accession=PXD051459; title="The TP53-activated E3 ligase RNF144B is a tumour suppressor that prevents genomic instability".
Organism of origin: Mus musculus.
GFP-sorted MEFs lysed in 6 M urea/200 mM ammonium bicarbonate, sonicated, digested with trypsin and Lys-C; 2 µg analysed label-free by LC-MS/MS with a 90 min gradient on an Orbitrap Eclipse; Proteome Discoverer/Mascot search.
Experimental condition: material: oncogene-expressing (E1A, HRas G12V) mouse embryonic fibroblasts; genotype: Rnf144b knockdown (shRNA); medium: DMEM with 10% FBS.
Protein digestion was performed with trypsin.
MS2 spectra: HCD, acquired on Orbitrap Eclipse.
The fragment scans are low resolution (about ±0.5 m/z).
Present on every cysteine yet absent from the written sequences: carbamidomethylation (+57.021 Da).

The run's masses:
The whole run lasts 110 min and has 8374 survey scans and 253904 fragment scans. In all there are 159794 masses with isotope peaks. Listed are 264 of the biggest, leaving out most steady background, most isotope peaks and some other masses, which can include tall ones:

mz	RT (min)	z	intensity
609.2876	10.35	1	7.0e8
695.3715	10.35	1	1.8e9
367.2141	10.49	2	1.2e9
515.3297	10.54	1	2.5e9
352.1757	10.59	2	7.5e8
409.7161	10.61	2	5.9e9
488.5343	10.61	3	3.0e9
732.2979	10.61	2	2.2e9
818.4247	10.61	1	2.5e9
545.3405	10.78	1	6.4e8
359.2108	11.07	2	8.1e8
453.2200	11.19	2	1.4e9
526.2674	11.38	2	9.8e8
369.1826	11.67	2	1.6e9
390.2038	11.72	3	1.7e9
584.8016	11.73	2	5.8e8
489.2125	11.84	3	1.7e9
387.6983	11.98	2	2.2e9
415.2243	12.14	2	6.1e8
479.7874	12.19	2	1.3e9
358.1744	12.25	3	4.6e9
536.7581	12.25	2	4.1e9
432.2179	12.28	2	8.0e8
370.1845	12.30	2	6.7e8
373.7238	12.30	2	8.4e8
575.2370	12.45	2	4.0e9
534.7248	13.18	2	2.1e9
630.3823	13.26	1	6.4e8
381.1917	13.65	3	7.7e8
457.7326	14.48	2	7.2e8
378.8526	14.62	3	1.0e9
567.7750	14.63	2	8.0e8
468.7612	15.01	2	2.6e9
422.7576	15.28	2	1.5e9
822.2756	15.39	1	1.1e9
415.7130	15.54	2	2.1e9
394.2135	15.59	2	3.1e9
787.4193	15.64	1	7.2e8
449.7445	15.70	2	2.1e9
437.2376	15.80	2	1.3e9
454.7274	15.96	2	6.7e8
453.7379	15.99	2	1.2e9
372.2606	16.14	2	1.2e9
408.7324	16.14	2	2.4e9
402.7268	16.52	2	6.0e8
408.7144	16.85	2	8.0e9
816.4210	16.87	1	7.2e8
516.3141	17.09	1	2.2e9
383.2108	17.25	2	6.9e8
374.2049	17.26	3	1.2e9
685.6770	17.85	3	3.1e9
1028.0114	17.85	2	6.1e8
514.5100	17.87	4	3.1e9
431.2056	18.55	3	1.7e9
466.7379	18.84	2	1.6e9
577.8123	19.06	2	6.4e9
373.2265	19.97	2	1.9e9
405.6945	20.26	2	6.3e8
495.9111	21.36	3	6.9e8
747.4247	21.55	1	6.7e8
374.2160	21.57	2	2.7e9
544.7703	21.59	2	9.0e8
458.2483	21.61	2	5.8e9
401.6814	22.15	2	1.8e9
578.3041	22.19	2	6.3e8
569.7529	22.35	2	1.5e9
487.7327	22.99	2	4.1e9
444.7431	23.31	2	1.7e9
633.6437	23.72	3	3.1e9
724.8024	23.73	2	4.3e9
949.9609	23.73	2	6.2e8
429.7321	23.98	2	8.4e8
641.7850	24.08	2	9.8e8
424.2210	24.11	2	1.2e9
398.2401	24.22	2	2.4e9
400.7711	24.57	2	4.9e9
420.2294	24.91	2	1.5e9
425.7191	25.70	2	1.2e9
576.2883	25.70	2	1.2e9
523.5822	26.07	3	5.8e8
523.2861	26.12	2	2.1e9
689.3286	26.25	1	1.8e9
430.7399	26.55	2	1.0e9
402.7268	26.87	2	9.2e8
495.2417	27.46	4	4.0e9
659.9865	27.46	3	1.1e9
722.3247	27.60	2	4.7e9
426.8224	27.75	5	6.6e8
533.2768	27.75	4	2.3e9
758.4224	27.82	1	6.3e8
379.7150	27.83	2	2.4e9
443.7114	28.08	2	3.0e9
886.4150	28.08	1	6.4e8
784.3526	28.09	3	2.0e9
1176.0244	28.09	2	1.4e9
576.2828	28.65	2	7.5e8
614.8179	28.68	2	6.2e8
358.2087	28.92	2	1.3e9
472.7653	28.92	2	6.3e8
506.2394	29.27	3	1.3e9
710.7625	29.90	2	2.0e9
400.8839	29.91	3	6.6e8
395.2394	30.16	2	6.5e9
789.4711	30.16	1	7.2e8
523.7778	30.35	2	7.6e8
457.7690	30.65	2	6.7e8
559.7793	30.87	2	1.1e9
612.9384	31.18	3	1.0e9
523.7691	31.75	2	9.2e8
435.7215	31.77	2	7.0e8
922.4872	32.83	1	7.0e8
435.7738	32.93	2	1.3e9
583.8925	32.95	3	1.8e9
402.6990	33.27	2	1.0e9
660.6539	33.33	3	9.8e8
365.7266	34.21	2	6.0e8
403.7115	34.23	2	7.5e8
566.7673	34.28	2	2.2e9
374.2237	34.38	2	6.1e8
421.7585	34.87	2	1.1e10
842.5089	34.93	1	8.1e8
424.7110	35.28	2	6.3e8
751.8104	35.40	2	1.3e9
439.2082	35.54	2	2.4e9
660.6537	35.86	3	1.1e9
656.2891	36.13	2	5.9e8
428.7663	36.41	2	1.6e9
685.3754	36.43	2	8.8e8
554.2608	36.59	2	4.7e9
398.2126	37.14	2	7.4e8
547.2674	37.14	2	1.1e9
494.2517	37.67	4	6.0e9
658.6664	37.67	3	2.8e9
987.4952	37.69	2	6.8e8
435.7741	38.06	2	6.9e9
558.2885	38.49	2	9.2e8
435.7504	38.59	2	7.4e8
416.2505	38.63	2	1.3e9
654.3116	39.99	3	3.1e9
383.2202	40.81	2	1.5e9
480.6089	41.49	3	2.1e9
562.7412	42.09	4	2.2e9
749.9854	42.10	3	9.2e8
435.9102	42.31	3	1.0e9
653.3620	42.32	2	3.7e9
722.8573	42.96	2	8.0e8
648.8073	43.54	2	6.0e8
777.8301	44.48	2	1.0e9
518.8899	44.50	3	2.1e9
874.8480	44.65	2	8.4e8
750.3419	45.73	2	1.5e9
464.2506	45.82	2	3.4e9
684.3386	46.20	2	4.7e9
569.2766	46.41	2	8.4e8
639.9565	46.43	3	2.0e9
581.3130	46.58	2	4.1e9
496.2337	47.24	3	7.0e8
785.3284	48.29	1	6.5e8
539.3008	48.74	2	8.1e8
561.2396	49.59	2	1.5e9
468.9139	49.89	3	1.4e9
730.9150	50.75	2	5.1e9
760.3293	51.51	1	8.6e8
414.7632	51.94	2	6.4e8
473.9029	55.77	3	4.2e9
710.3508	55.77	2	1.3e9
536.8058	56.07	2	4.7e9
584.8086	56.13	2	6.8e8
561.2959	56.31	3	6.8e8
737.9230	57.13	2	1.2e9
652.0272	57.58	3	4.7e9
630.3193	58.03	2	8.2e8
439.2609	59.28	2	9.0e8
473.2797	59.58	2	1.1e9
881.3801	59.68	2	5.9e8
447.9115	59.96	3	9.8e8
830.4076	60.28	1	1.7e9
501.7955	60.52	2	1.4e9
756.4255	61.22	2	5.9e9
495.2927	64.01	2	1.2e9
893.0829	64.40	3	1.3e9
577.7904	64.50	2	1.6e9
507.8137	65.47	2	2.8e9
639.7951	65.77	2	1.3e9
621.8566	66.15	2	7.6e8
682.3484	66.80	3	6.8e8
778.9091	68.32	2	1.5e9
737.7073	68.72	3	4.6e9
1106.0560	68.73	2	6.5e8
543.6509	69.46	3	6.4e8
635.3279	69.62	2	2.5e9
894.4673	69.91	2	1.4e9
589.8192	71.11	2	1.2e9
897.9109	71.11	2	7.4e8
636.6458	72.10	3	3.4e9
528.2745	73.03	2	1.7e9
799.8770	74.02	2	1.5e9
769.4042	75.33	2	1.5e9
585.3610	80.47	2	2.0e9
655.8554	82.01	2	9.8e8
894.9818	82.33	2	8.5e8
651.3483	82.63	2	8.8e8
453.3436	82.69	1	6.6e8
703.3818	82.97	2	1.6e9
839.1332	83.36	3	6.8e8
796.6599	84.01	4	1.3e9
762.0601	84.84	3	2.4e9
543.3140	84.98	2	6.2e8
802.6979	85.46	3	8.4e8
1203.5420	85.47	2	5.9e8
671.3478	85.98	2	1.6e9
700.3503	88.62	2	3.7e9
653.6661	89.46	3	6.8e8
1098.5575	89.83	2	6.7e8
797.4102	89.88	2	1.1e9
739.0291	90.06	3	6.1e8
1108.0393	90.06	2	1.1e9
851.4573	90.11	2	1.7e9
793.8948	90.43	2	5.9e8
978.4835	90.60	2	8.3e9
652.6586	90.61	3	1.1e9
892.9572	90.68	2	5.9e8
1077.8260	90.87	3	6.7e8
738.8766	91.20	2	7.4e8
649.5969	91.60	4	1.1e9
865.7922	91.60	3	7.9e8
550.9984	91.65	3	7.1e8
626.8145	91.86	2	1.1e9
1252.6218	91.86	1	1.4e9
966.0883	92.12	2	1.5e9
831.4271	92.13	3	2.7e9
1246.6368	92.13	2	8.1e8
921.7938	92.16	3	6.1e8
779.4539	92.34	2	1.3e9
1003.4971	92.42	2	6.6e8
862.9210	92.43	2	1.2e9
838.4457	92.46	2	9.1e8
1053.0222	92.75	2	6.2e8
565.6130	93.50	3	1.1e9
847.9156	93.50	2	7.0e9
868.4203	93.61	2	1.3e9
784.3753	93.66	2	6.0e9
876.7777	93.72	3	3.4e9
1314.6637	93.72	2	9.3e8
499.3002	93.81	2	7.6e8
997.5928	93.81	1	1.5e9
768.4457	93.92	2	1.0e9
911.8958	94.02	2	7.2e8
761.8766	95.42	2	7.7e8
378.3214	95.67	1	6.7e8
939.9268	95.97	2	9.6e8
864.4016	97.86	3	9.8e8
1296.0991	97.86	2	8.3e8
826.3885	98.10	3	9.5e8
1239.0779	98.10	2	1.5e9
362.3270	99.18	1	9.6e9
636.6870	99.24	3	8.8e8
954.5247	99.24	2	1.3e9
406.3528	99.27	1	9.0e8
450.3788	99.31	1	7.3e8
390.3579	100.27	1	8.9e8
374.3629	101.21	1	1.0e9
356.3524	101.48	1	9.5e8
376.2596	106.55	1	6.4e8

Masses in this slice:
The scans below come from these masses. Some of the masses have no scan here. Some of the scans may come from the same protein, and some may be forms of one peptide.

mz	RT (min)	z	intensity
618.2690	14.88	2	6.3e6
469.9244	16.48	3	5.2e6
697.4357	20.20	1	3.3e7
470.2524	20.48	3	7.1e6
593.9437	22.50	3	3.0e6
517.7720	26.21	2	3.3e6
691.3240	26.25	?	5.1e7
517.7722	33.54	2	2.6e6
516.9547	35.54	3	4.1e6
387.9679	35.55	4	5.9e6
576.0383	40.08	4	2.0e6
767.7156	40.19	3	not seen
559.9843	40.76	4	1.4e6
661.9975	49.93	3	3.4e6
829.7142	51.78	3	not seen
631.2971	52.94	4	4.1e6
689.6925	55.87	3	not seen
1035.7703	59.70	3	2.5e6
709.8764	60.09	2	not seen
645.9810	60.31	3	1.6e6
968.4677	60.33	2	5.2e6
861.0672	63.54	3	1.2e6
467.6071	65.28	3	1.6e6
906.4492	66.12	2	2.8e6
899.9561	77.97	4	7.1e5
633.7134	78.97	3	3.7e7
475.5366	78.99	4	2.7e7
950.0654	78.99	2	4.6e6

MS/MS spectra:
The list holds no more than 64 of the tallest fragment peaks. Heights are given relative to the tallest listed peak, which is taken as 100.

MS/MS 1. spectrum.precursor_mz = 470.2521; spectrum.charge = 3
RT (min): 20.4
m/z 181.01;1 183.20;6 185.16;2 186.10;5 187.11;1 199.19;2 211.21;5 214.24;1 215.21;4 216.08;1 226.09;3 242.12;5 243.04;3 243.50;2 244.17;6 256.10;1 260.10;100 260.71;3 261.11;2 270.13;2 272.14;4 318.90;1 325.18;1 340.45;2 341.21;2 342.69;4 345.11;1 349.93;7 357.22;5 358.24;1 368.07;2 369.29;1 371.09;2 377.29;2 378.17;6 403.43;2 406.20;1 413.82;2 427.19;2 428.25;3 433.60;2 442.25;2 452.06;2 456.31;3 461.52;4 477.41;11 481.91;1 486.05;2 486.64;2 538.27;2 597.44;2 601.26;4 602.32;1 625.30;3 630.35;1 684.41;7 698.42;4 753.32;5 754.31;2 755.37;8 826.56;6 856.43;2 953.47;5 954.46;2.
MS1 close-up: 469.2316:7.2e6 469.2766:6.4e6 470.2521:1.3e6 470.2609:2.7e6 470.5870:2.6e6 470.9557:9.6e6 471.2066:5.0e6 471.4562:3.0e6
Peaks accounted for: 244.17 -> y2 +PK, 601.26 -> y5 +N(+0.98)NK, 698.42 -> y6 +P, 349.93 -> y6^2, 755.37 -> y7 +G, 378.17 -> y7^2, 953.47 -> y9 +PT, 477.41 -> y9^2, 357.22 -> b3 +IEN, 456.31 -> b4 +V, 215.21 -> a2, 358.24 -> b3 13C, 602.32 -> y5 13C, 954.46 -> y9 13C
Top candidate: IENVPTGPN(+0.98)NKPK
P(correct): 0.80
Not ruled out: IENVPTGPNN(+0.98)KPK 0.15
Localization is not certain.

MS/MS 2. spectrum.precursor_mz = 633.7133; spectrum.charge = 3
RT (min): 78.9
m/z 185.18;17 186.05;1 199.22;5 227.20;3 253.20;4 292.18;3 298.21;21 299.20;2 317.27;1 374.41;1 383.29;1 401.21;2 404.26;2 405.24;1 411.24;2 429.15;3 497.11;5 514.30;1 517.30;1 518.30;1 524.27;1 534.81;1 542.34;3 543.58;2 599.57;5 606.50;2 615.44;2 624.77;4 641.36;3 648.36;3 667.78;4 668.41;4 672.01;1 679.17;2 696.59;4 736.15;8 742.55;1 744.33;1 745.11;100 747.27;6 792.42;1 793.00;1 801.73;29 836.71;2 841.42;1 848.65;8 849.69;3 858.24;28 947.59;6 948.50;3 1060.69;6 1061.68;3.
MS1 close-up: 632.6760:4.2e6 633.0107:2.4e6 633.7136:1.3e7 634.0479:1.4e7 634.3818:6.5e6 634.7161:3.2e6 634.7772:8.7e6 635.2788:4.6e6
Peaks accounted for: 404.26 -> y4, 648.36 -> y6 +ML, 848.65 -> y8 +TV, 947.59 -> y9 +V, 1060.69 -> y10 +L, 599.57 -> y11^2 +H, 667.78 -> y12^2 +H, 696.59 -> y13^2 +G, 745.11 -> y14^2 +P, 801.73 -> y15^2 +L, 858.24 -> y16^2 +L, 185.18 -> b2 +AL, 298.21 -> b3 +L, 411.24 -> b4 +L, 736.15 -> y14-H2O^2, 849.69 -> y8 13C, 948.50 -> y9 13C, 1061.68 -> y10 13C
Top candidate: ALLLPGHHLVTVMLSGIK
P(correct): 0.99

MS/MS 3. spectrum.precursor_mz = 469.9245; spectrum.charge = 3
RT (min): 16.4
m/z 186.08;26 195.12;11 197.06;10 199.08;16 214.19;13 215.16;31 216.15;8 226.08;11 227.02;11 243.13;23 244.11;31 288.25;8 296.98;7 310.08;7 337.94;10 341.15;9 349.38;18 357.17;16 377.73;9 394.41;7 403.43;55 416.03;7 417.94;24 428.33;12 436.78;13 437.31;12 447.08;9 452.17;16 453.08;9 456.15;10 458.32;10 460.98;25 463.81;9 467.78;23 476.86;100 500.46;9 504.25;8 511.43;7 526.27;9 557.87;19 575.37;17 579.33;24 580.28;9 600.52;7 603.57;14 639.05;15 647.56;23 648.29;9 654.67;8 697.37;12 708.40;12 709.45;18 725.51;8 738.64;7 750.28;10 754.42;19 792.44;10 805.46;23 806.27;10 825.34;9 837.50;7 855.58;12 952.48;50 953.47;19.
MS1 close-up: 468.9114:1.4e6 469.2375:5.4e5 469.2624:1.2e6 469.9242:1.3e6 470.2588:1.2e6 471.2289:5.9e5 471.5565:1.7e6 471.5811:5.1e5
Peaks accounted for: 244.11 -> y2 +PK, 600.52 -> y5 +NNK, 697.37 -> y6 +P, 349.38 -> y6^2, 754.42 -> y7 +G, 377.73 -> y7^2, 855.58 -> y8 +T, 428.33 -> y8^2, 952.48 -> y9 +P, 476.86 -> y9^2, 526.27 -> y10^2 +V, 243.13 -> b2 +IE, 357.17 -> b3 +N, 456.15 -> b4 +V, 837.50 -> y8-H2O, 215.16 -> a2, 953.47 -> y9 13C
Top candidate: IENVPTGPNNKPK
P(correct): 0.99

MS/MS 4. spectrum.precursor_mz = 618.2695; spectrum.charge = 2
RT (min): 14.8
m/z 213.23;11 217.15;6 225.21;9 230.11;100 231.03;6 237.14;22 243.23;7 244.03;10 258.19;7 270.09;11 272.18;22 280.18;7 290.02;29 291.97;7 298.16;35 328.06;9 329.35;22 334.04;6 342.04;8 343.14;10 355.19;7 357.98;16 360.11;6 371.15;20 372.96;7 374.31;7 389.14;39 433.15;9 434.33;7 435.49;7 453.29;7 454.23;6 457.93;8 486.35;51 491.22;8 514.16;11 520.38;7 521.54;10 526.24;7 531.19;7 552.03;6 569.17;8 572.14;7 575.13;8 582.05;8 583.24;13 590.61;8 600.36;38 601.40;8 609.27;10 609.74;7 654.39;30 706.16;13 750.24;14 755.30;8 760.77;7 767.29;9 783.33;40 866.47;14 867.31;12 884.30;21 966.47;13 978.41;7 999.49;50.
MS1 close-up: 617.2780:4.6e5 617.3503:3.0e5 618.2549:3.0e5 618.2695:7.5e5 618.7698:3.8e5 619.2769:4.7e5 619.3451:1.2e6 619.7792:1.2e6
Peaks accounted for: 237.14 -> y2 +SM, 453.29 -> y4 +TD, 582.05 -> y5 +E, 750.24 -> y7 +PA, 244.03 -> b2 +RS, 357.98 -> b3 +N, 486.35 -> b4 +Q, 583.24 -> b5 +P, 654.39 -> b6 +A, 783.33 -> b7 +E, 884.30 -> b8 +T, 999.49 -> b9 +D, 334.04 -> y3-H2O, 866.47 -> b8-H2O, 755.30 -> a7, 609.27 -> prec-H2O^2
Top candidate: RSNQPAETDSM
P(correct): 0.99

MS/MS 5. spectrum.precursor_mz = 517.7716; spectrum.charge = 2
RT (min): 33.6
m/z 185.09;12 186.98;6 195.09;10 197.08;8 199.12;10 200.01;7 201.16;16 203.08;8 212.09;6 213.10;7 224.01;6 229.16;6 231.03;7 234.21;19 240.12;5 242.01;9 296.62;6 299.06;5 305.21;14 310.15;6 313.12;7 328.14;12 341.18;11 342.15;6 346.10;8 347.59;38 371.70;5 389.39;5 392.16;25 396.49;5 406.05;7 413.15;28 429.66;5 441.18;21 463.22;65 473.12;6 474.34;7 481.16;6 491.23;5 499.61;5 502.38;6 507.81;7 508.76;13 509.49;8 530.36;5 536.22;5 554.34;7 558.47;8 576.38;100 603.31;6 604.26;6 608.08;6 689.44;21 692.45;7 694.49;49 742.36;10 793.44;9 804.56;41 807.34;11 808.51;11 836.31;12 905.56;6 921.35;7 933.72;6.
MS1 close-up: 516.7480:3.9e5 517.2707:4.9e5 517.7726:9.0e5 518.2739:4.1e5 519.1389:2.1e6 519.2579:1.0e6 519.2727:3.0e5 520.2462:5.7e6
Peaks accounted for: 234.21 -> y2 +SK, 305.21 -> y3 +A, 392.16 -> y4 +S, 463.22 -> y5 +A, 576.38 -> y6 +L, 689.44 -> y7 +I, 804.56 -> y8 +D, 905.56 -> y9 +T, 231.03 -> b2 +ET, 346.10 -> b3 +D, 213.10 -> b2-H2O, 328.14 -> b3-H2O, 441.18 -> b4-H2O, 554.34 -> b5-H2O, 203.08 -> a2, 508.76 -> prec-H2O^2
Top candidate: ETDILASASK
P(correct): 0.99

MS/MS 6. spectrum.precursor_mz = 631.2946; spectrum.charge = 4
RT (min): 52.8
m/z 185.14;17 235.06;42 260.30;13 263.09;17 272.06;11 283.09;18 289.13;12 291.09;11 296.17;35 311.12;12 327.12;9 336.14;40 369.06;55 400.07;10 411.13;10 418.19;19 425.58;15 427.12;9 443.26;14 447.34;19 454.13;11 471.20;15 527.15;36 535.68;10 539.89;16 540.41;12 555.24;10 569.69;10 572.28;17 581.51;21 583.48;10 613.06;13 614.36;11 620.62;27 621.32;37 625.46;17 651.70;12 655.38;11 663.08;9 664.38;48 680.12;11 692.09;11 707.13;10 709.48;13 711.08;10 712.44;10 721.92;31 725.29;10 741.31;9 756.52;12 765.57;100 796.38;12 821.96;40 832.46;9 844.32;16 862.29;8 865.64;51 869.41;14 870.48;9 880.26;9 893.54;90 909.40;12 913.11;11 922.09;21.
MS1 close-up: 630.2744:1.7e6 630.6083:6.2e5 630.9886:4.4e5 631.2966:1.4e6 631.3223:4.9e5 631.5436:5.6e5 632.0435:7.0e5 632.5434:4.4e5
Peaks accounted for: 909.40 -> y7, 621.32 -> y10^2 +PPH, 664.38 -> y11^2 +S, 721.92 -> y12^2 +D, 765.57 -> y13^2 +S, 821.96 -> y14^2 +L, 865.64 -> y15^2 +S, 922.09 -> y16^2 +L, 263.09 -> b2 +DF, 680.12 -> b5 +ECQ, 880.26 -> b7 +LS, 862.29 -> b7-H2O, 235.06 -> a2
Top candidate: DFECQLSLSDSPPHCRPVYSK
P(correct): 0.99

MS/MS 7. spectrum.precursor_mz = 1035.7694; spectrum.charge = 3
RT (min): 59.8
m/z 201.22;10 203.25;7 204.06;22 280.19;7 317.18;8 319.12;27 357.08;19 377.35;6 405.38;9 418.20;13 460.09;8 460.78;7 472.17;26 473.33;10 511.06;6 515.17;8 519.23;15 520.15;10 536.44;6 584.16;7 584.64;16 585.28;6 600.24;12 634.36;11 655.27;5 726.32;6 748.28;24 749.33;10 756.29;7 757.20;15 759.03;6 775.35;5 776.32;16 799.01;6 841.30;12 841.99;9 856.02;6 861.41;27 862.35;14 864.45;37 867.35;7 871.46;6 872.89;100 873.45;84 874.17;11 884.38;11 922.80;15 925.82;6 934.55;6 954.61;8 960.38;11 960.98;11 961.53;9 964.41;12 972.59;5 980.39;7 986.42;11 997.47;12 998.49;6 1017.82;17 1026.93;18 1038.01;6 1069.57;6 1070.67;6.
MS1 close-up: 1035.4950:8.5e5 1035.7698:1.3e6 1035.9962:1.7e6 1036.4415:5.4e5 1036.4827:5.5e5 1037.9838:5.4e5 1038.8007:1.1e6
Peaks accounted for: 317.18 -> y3 +GLK, 655.27 -> y7, 726.32 -> y8 +A, 841.30 -> y9 +D, 954.61 -> y10 +I, 1069.57 -> y11 +D, 515.17 -> b4, 756.29 -> b6 +LQ, 871.46 -> b7 +D, 986.42 -> b8 +D
Top candidate: RTQELQDDDDDDDDDDEDIDAAPAVGLK via the M+1 peak
P(correct): 0.90

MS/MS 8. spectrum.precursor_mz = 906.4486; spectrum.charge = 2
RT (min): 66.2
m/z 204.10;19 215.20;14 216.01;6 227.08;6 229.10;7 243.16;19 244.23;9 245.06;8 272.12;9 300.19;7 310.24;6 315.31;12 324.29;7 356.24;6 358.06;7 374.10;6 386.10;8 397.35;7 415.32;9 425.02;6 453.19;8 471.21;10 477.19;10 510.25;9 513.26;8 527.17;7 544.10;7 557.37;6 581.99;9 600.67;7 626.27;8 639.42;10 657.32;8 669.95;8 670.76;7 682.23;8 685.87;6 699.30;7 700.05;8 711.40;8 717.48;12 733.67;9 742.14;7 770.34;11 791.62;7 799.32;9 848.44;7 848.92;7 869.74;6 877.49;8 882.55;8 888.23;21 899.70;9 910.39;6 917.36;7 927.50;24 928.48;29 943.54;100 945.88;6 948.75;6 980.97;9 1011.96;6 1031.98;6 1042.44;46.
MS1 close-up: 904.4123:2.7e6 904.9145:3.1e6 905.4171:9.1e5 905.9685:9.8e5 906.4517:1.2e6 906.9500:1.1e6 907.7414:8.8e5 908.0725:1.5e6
Peaks accounted for: 717.48 -> y7, 943.54 -> y9 +PE, 1042.44 -> y10 +V, 243.16 -> b2 +EL, 471.21 -> b4 +ID, 657.32 -> b6 +EG, 770.34 -> b7 +I, 227.08 -> y2-NH3, 699.30 -> y7-H2O, 453.19 -> b4-H2O, 639.42 -> b6-H2O, 215.20 -> a2
Top candidate: ELIDEGIVPEEGGTEPK
P(correct): 0.99

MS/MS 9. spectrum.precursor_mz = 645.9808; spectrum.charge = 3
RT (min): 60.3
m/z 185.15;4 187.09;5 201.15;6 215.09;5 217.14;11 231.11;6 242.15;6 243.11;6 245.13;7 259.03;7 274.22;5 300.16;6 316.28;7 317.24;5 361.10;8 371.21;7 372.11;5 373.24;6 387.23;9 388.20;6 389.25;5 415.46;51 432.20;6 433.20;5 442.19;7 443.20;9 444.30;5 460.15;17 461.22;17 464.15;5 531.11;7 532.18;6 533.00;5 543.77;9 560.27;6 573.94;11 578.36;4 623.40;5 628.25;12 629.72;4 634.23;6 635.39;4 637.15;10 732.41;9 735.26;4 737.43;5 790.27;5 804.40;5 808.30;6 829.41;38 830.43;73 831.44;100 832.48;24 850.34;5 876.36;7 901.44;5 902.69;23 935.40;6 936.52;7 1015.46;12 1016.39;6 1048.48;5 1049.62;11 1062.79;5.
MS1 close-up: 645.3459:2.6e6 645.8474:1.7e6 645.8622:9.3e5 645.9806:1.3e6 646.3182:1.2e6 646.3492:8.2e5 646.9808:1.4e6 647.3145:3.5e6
Peaks accounted for: 274.22 -> y2 +VR, 373.24 -> y3 +V, 187.09 -> y3^2, 732.41 -> y7, 829.41 -> y8 +P, 415.46 -> y8^2, 1015.46 -> y10 +GE, 259.03 -> b2 +EE, 808.30 -> b7, 628.25 -> y6-NH3, 830.43 -> y16-H2O^2, 560.27 -> b5-H2O, 790.27 -> b7-H2O, 637.15 -> b12-H2O^2, 231.11 -> a2, 461.22 -> b8^2 or b4-H2O, 1016.39 -> y10 13C
Top candidate: EEYGVTELGEPSNSAVVR
P(correct): 0.99

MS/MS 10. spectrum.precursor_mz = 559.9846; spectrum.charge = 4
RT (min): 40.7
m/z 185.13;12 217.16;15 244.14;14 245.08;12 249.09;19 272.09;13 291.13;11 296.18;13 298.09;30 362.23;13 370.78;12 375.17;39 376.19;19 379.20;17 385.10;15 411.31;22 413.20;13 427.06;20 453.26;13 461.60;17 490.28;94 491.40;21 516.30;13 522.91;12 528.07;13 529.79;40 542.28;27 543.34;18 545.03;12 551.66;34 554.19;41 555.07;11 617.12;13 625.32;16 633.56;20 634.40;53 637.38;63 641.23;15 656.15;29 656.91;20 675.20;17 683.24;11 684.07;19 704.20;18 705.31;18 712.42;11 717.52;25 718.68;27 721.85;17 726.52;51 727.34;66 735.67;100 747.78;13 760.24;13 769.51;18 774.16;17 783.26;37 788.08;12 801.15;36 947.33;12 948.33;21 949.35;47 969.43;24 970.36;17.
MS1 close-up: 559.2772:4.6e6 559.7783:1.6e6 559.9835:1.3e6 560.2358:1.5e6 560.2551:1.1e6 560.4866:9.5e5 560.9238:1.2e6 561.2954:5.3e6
Peaks accounted for: 375.17 -> y3 +SIR, 490.28 -> y4 +D, 637.38 -> y5 +F, 969.43 -> y8 +SNM, 554.19 -> y9^2 +H, 683.24 -> y11^2 +VC, 296.18 -> b3 +ASH, 427.06 -> b4 +M, 656.15 -> b6 +ND, 735.67 -> b13^2, 801.15 -> b14^2 +M, 726.52 -> b13-H2O^2 or y12^2, 491.40 -> y4 13C, 970.36 -> y8 13C
Top candidate: ASHMNDESVCHSNMFDSIR
P(correct): 0.99

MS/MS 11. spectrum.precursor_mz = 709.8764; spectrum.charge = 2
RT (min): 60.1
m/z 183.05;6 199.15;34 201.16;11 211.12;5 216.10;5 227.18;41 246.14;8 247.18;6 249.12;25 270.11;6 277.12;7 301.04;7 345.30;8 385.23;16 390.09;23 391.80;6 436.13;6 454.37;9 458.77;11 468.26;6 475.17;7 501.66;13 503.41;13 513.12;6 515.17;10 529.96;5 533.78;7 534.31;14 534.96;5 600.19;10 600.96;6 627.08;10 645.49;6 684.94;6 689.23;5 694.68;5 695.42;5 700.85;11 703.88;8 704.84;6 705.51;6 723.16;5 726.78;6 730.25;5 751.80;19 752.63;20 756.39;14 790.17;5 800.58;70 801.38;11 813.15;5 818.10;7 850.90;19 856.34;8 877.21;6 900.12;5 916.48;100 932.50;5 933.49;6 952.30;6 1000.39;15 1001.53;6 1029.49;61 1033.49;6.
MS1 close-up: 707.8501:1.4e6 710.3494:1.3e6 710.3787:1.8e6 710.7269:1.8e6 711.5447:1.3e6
Peaks accounted for: 385.23 -> y3 +PLR, 756.39 -> y6 +ENQ, 916.48 -> y7 +C, 458.77 -> y7^2, 1029.49 -> y8 +I, 515.17 -> y8^2, 227.18 -> b2 +IL, 390.09 -> b3 +Y, 503.41 -> b4 +I, 270.11 -> y2-H2O, 199.15 -> a2, 700.85 -> prec-H2O^2
Top candidate: ILYICENQPLR
P(correct): 0.99

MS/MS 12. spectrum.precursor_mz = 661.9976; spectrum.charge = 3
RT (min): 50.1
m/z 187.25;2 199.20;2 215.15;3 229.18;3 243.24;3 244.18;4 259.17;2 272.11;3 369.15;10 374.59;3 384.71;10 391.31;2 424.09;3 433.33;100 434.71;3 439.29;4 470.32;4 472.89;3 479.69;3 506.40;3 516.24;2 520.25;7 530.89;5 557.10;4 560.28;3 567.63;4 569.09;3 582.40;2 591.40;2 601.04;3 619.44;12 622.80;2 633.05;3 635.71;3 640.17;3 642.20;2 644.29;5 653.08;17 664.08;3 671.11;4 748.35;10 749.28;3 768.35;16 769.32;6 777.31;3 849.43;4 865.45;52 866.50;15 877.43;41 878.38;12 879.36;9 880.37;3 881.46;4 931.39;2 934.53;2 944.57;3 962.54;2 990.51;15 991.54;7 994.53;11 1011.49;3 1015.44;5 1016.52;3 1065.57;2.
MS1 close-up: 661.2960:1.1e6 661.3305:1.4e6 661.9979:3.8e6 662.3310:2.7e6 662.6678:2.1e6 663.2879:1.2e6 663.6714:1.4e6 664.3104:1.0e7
Peaks accounted for: 272.11 -> y2 +PR, 369.15 -> y3 +P, 470.32 -> y4 +T, 768.35 -> y7 +PNS, 384.71 -> y7^2, 865.45 -> y8 +P, 433.33 -> y8^2, 994.53 -> y9 +E, 244.18 -> b2 +RS, 391.31 -> b3 +F, 520.25 -> b4 +E, 748.35 -> b6 +VE, 877.43 -> b7 +E, 990.51 -> b8 +I, 560.28 -> b9^2 +E, 749.28 -> b6 13C, 769.32 -> y7 13C, 866.50 -> y8 13C, 878.38 -> b7 13C, 991.54 -> b8 13C
Top candidate: RSFEVEEIEPPNSTPPR
P(correct): 0.99

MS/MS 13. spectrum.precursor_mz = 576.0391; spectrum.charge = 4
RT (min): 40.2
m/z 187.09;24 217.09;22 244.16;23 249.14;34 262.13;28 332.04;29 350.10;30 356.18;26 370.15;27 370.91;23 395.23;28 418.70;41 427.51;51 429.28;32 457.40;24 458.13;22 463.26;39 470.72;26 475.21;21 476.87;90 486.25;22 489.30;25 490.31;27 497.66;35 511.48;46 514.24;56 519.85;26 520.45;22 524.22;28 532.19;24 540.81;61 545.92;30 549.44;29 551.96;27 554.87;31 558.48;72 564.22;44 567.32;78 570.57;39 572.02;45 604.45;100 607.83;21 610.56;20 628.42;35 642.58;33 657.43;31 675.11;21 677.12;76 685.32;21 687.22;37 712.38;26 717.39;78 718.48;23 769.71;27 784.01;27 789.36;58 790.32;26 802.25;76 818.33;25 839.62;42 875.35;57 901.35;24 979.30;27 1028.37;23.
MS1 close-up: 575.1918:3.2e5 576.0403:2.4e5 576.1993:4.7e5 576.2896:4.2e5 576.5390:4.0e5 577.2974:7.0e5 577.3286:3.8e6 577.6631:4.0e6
Peaks accounted for: 262.13 -> y2 +DK, 489.30 -> y4 +NL, 604.45 -> y5 +D, 717.39 -> y6 +L, 818.33 -> y7 +T, 875.35 -> y8 +G, 524.22 -> y11^2 +GGG, 249.14 -> b4^2, 610.56 -> b5 +L, 427.51 -> b7^2 +EN, 476.87 -> b8^2 +V, 520.45 -> b9^2 +S, 628.42 -> b11^2 +SE, 685.32 -> b13^2 +GG, 457.40 -> b13^3, 244.16 -> y2-H2O, 784.01 -> b16-H2O^2, 718.48 -> y6 13C
Top candidate: RKPDLENVSSEGGGGTLDNLDK
P(correct): 0.99

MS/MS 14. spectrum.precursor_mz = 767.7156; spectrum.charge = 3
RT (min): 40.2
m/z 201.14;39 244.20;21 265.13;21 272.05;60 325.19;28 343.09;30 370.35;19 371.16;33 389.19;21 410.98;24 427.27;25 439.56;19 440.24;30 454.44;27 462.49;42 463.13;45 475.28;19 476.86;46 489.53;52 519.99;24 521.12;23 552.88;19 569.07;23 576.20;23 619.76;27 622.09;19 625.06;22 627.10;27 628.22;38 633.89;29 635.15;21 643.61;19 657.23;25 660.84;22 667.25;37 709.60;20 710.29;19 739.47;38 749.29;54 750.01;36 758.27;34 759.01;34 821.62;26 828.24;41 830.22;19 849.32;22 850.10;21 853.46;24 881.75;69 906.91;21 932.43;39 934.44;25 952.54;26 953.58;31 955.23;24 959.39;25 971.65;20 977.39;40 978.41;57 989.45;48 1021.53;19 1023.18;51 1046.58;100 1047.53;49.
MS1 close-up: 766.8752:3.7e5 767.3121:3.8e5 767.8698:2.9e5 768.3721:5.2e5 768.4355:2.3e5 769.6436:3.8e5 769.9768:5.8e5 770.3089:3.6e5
Same neutral mass as scan 13, in a different charge state and at about the same time. Shared peaks include that scan's b7^2, b8^2, b11^2 and y4.
Peaks accounted for: 489.53 -> y4, 932.43 -> y9, 989.45 -> y10 +G, 1046.58 -> y11 +G, 739.47 -> b6, 370.35 -> b6^2, 853.46 -> b7 +N, 427.27 -> b7^2, 952.54 -> b8 +V, 476.86 -> b8^2, 628.22 -> b11^2 +SSE, 657.23 -> b12^2 +G, 906.91 -> b18^2, 244.20 -> y2-H2O, 1021.53 -> b9-H2O, 955.23 -> b19-H2O^2, 1047.53 -> y11 13C
Top candidate: RKPDLENVSSEGGGGTLDNLDK
P(correct): 0.90

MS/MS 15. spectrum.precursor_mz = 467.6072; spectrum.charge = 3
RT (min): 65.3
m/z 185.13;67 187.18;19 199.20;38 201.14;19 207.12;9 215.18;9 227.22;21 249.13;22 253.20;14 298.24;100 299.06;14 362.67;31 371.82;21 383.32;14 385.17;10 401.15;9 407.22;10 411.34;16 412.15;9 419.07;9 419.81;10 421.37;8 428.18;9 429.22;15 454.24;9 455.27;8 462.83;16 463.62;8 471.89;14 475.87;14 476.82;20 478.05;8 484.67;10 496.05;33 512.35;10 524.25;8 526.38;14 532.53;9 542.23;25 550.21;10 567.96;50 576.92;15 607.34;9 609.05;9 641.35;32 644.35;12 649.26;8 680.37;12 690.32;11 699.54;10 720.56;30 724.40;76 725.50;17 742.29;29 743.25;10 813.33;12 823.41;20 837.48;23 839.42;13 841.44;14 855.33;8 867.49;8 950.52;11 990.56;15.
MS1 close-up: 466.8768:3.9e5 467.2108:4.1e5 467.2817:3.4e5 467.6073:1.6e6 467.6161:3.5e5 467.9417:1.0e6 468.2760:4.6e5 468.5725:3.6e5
Relative to scan 2, this peptide measures about 498.32 Da lighter. Recurring here: scan 2's b2, b3 and b4. Moved by the same mass, divided by the ion's charge: that scan's y12^2 to 419.07 (y7^2 here), y14^2 to 496.05 (y9^2 here), y16^2 to 609.05 (y11^2 here).
Peaks accounted for: 249.13 -> y2 +VM, 699.54 -> y6, 419.07 -> y7^2 +H, 990.56 -> y9 +PG, 496.05 -> y9^2, 609.05 -> y11^2 +LL, 185.13 -> b2 +AL, 298.24 -> b3 +L, 411.34 -> b4 +L, 839.42 -> b8, 476.82 -> b9^2 +L, 526.38 -> b10^2 +V, 576.92 -> b11^2 +T, 567.96 -> b11-H2O^2, 383.32 -> a4
Top candidate: ALLLPGHHLVTVM
P(correct): 0.99

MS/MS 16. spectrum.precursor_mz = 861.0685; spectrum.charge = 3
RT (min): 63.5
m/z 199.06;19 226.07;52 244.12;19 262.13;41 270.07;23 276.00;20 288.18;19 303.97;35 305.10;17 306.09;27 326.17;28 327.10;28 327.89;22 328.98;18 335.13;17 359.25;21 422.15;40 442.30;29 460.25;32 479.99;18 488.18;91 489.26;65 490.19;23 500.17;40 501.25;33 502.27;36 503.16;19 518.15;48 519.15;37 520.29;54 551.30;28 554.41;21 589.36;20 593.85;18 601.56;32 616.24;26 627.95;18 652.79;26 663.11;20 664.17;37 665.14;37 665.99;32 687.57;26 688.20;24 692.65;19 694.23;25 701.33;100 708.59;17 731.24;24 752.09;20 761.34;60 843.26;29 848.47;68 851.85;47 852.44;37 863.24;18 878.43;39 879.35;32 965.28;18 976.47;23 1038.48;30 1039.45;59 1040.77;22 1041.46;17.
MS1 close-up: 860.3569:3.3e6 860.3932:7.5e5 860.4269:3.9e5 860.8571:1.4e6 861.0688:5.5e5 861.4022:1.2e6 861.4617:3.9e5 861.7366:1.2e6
Peaks accounted for: 335.13 -> y3 +TSK, 422.15 -> y4 +S, 551.30 -> y5 +E, 664.17 -> y6 +L, 761.34 -> y7 +P, 848.47 -> y8 +S, 976.47 -> y9 +Q, 652.79 -> y12^2 +QAE, 701.33 -> y13^2 +P, 288.18 -> b3 +DTA, 460.25 -> b5 +AT, 199.06 -> b2-H2O, 270.07 -> b3-H2O, 694.23 -> b14-H2O^2
Top candidate: DTAATFQSVDGSPQAEQSPLESTSK
P(correct): 0.99

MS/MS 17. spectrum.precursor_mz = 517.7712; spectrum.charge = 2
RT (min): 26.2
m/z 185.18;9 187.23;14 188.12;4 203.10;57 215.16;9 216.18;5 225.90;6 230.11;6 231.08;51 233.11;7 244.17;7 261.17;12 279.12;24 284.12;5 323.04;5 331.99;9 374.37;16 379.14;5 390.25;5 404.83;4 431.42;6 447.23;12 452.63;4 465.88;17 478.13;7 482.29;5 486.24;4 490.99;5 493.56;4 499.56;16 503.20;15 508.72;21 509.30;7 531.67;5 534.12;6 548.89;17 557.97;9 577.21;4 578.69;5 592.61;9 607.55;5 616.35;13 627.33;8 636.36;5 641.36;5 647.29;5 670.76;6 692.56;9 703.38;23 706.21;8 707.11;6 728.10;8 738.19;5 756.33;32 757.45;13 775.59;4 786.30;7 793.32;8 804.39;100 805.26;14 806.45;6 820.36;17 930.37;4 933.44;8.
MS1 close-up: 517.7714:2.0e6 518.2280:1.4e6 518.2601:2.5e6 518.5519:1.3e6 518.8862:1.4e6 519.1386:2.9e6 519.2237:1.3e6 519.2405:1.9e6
Peaks accounted for: 261.17 -> y2 +NK, 374.37 -> y3 +L, 503.20 -> y4 +E, 616.35 -> y5 +I, 703.38 -> y6 +S, 804.39 -> y7 +T, 933.44 -> y8 +E, 231.08 -> b2 +TE, 331.99 -> b3 +T, 244.17 -> y2-NH3, 486.24 -> y4-NH3, 756.33 -> b7-H2O, 203.10 -> a2, 508.72 -> prec-H2O^2, 757.45 -> b7-H2O 13C, 805.26 -> y7 13C
Top candidate: TETSIELNK
P(correct): 0.99

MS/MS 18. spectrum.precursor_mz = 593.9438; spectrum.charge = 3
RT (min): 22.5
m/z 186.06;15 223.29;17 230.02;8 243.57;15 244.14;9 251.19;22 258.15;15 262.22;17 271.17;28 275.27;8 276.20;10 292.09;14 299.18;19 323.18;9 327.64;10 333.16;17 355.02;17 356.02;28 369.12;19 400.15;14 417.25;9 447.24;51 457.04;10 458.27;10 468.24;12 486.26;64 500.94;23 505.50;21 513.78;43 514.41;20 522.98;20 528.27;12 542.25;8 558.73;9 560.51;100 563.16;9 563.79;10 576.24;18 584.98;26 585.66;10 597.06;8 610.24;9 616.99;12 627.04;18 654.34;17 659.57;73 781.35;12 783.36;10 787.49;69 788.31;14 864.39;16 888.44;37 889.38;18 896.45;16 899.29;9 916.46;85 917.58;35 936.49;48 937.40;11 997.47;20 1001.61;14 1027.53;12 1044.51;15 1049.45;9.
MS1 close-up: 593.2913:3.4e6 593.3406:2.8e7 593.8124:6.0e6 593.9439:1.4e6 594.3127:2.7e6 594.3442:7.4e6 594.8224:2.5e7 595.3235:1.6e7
Relative to scan 4, the neutral mass is about 544.29 Da heavier. Recurring here: that scan's b2, b4, b6 and b7. Moved by the same mass: that scan's y2 to 781.35 (y7 here), y4 to 997.47 (y9 here).
Peaks accounted for: 276.20 -> y2 +EK, 563.16 -> y5 +SLS, 781.35 -> y7 +SM, 896.45 -> y8 +D, 997.47 -> y9 +T, 563.79 -> y10^2 +E, 244.14 -> b2 +RS, 486.26 -> b4 +NQ, 654.34 -> b6 +PA, 327.64 -> b6^2, 783.36 -> b7 +E, 258.15 -> y2-H2O, 468.24 -> b4-H2O
Top candidate: RSNQPAETDSMSLSEK
P(correct): 0.90

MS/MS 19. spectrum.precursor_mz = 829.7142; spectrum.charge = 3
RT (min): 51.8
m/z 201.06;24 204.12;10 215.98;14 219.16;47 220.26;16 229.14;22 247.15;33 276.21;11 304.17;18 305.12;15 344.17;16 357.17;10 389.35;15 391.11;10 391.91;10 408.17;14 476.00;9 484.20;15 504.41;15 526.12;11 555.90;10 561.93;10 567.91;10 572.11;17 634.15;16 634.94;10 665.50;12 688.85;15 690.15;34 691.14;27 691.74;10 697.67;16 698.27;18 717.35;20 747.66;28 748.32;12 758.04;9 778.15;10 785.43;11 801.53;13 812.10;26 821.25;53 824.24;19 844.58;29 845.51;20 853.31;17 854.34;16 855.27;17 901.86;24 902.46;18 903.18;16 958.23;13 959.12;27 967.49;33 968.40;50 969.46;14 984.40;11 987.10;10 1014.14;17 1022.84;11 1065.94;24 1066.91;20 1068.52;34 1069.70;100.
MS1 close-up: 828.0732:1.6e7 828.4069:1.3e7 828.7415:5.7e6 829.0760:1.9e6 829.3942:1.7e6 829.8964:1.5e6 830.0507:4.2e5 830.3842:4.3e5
Peaks accounted for: 204.12 -> y2 +GK, 747.66 -> y7, 901.86 -> y16^2, 1022.84 -> y18^2 +QL, 1065.94 -> y19^2 +S, 229.14 -> b2 +VE, 357.17 -> b3 +Q, 844.58 -> y8 or y15^2
Top candidate: VEQSQLDSSQHCDEPLSEITGK
P(correct): 0.99

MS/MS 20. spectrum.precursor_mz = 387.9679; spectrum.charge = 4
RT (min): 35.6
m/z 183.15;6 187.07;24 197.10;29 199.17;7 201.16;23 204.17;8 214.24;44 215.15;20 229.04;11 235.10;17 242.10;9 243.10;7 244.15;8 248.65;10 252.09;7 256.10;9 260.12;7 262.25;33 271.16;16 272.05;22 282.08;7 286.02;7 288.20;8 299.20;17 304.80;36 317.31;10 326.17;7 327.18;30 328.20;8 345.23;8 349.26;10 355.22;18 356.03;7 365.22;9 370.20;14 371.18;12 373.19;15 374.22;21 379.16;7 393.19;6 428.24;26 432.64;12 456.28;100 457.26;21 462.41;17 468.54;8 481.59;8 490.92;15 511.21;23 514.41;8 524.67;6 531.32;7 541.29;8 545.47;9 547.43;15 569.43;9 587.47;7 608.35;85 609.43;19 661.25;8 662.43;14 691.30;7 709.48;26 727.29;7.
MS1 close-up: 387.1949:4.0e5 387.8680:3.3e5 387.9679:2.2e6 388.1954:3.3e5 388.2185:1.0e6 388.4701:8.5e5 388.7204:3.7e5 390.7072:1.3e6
Peaks accounted for: 260.12 -> y2 +IK, 374.22 -> y3 +N, 511.21 -> y4 +H, 608.35 -> y5 +P, 304.80 -> y5^2, 709.48 -> y6 +T, 355.22 -> y6^2, 490.92 -> y9^2 +GDV, 547.43 -> y10^2 +L, 214.24 -> b2 +GR, 327.18 -> b3 +I, 456.28 -> b4 +E, 569.43 -> b5 +L, 691.30 -> y6-H2O, 197.10 -> b2-NH3, 299.20 -> a3, 428.24 -> a4, 462.41 -> y8^2 or b9-H2O^2, 457.26 -> b4 13C, 609.43 -> y5 13C
Top candidate: GRIELGDVTPHNIK
P(correct): 0.99

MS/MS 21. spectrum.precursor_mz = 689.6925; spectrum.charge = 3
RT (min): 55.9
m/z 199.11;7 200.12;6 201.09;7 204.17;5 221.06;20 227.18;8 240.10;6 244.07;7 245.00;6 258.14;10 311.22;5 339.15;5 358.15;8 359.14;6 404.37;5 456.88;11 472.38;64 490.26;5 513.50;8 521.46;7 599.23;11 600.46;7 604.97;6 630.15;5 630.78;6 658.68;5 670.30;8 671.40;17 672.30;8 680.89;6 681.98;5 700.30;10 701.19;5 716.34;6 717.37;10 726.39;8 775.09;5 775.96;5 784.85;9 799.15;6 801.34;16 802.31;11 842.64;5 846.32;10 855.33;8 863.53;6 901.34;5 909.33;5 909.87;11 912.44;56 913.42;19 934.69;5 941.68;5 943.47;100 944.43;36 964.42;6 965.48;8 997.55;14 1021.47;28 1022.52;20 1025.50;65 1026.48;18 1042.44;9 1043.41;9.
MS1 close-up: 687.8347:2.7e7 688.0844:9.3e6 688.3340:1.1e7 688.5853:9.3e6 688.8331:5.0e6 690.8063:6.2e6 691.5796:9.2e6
Compared with scan 8, the neutral mass is about 255.17 Da heavier. Recurring here: scan 8's y7, y9 and y10. Moved by the same mass: that scan's b4 to 726.39 (b6 here), b7 to 1025.50 (b9 here).
Peaks accounted for: 244.07 -> y2 +PK, 717.37 -> y7, 846.32 -> y8 +E, 943.47 -> y9 +P, 472.38 -> y9^2, 1042.44 -> y10 +V, 671.40 -> y13^2 +EGI, 726.39 -> b6, 855.33 -> b7 +E, 456.88 -> b8^2 +G, 1025.50 -> b9 +I, 227.18 -> y2-NH3, 700.30 -> y7-NH3, 912.44 -> b8 or b17^2, 701.19 -> y7-NH3 13C, 944.43 -> y9 13C, 1026.48 -> b9 13C
Top candidate: VRELIDEGIVPEEGGTEPK
P(correct): 0.90

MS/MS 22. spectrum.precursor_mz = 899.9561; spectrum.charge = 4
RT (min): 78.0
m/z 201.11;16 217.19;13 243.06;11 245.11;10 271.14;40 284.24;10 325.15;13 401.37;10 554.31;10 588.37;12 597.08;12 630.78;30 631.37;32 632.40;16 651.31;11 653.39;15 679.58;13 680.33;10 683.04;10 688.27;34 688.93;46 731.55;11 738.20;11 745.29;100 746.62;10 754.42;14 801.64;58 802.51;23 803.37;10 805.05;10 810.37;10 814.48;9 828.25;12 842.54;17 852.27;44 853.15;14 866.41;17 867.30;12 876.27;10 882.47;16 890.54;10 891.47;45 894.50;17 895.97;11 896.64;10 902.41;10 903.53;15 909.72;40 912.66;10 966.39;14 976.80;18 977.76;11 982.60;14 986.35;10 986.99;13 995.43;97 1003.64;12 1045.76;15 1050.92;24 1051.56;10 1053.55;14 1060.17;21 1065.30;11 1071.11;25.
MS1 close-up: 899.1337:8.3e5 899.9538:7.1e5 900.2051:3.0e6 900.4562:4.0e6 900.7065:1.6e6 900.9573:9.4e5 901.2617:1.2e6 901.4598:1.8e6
Peaks accounted for: 401.37 -> y3 +ILR, 651.31 -> y5 +HL, 866.41 -> y7 +QS, 1003.64 -> y8 +H, 630.78 -> y11^2 +GLS, 688.27 -> y12^2 +N(+0.98), 801.64 -> y14^2 +LL, 852.27 -> y15^2 +T, 909.72 -> y16^2 +D, 966.39 -> y17^2 +N, 995.43 -> y18^2 +G, 271.14 -> b3 +GNV, 554.31 -> b6 +VAL, 653.39 -> b7 +V, 597.08 -> b12^2, 683.04 -> b14^2 +AT, 805.05 -> b16^2 +DE, 890.54 -> b18^2 +GN, 243.06 -> a3, 745.29 -> y20^3 or y13^2, 867.30 -> y7 13C
Top candidate: GNVVALVHDTEGATDEGNDTLLN(+0.98)GLSHQSHLILR
P(correct): 0.98

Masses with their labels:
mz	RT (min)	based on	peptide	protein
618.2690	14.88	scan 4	RSNQPAETDSM	Zc3hc1
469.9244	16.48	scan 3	IENVPTGPNNKPK	Peptidyl-prolyl cis-trans isomerase (Q3UWH9)
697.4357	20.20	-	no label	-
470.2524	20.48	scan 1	IENVPTGPN(+0.98)NKPK (site uncertain)	Peptidyl-prolyl cis-trans isomerase (Q3UWH9)
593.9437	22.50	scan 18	RSNQPAETDSMSLSEK	Zc3hc1
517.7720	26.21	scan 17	TETSIELNK	Rif1
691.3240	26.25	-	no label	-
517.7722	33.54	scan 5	ETDILASASK	Rif1
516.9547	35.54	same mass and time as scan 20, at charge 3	GRIELGDVTPHNIK	a variant or close relative of Naa50
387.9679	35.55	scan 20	GRIELGDVTPHNIK	a variant or close relative of Naa50
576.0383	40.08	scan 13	RKPDLENVSSEGGGGTLDNLDK	Rif1
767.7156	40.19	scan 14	RKPDLENVSSEGGGGTLDNLDK	Rif1
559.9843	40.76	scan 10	ASHMNDESVCHSNMFDSIR	Slfn9
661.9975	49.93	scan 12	RSFEVEEIEPPNSTPPR	Septin9
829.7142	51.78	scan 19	VEQSQLDSSQHCDEPLSEITGK	Tgs1
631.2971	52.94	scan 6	DFECQLSLSDSPPHCRPVYSK	Slfn9
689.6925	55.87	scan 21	VRELIDEGIVPEEGGTEPK	Zc3hc1
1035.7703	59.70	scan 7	RTQELQDDDDDDDDDDEDIDAAPAVGLK via the M+1 peak	Piezo1
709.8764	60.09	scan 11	ILYICENQPLR	Slfn9 (or a close relative)
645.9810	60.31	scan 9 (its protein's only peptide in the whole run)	EEYGVTELGEPSNSAVVR	Ifitm2 (rests on one peptide)
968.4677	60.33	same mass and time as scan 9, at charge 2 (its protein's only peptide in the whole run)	EEYGVTELGEPSNSAVVR	Ifitm2 (rests on one peptide)
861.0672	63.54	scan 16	DTAATFQSVDGSPQAEQSPLESTSK	Zc3hc1
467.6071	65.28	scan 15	ALLLPGHHLVTVM	Snd1
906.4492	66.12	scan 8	ELIDEGIVPEEGGTEPK	Zc3hc1
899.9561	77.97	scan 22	GNVVALVHDTEGATDEGNDTLLN(+0.98)GLSHQSHLILR	Elp6
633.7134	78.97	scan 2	ALLLPGHHLVTVMLSGIK	Snd1
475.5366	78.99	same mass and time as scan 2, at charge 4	ALLLPGHHLVTVMLSGIK	Snd1
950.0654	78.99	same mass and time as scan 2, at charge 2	ALLLPGHHLVTVMLSGIK	Snd1

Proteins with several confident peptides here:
- Scans 2 and 15: 2 peptides of Staphylococcal nuclease domain-containing protein 1 (Snd1, Q78PY7). These scans cover residues 210-227 of its 910 residues.
- Scans 4, 8, 16, 18 and 21: 5 peptides of Zinc finger C3HC-type protein 1 (Zc3hc1, Q80YV2). These scans cover residues 32-75 and 469-484 of its 501 residues.
- Scans 5, 13, 14 and 17: 3 peptides of Telomere-associated protein RIF1 (Rif1, Q6PR54). These scans cover residues 1489-1510, 1993-2002 and 2035-2043 of its 2419 residues.
- Scans 6, 10 and 11: 3 peptides of Schlafen family member 9 (Slfn9, B1ARD6). These scans cover residues 364-384, 627-637 and 837-855 of its 910 residues. 1 of the peptides could also come from a close relative.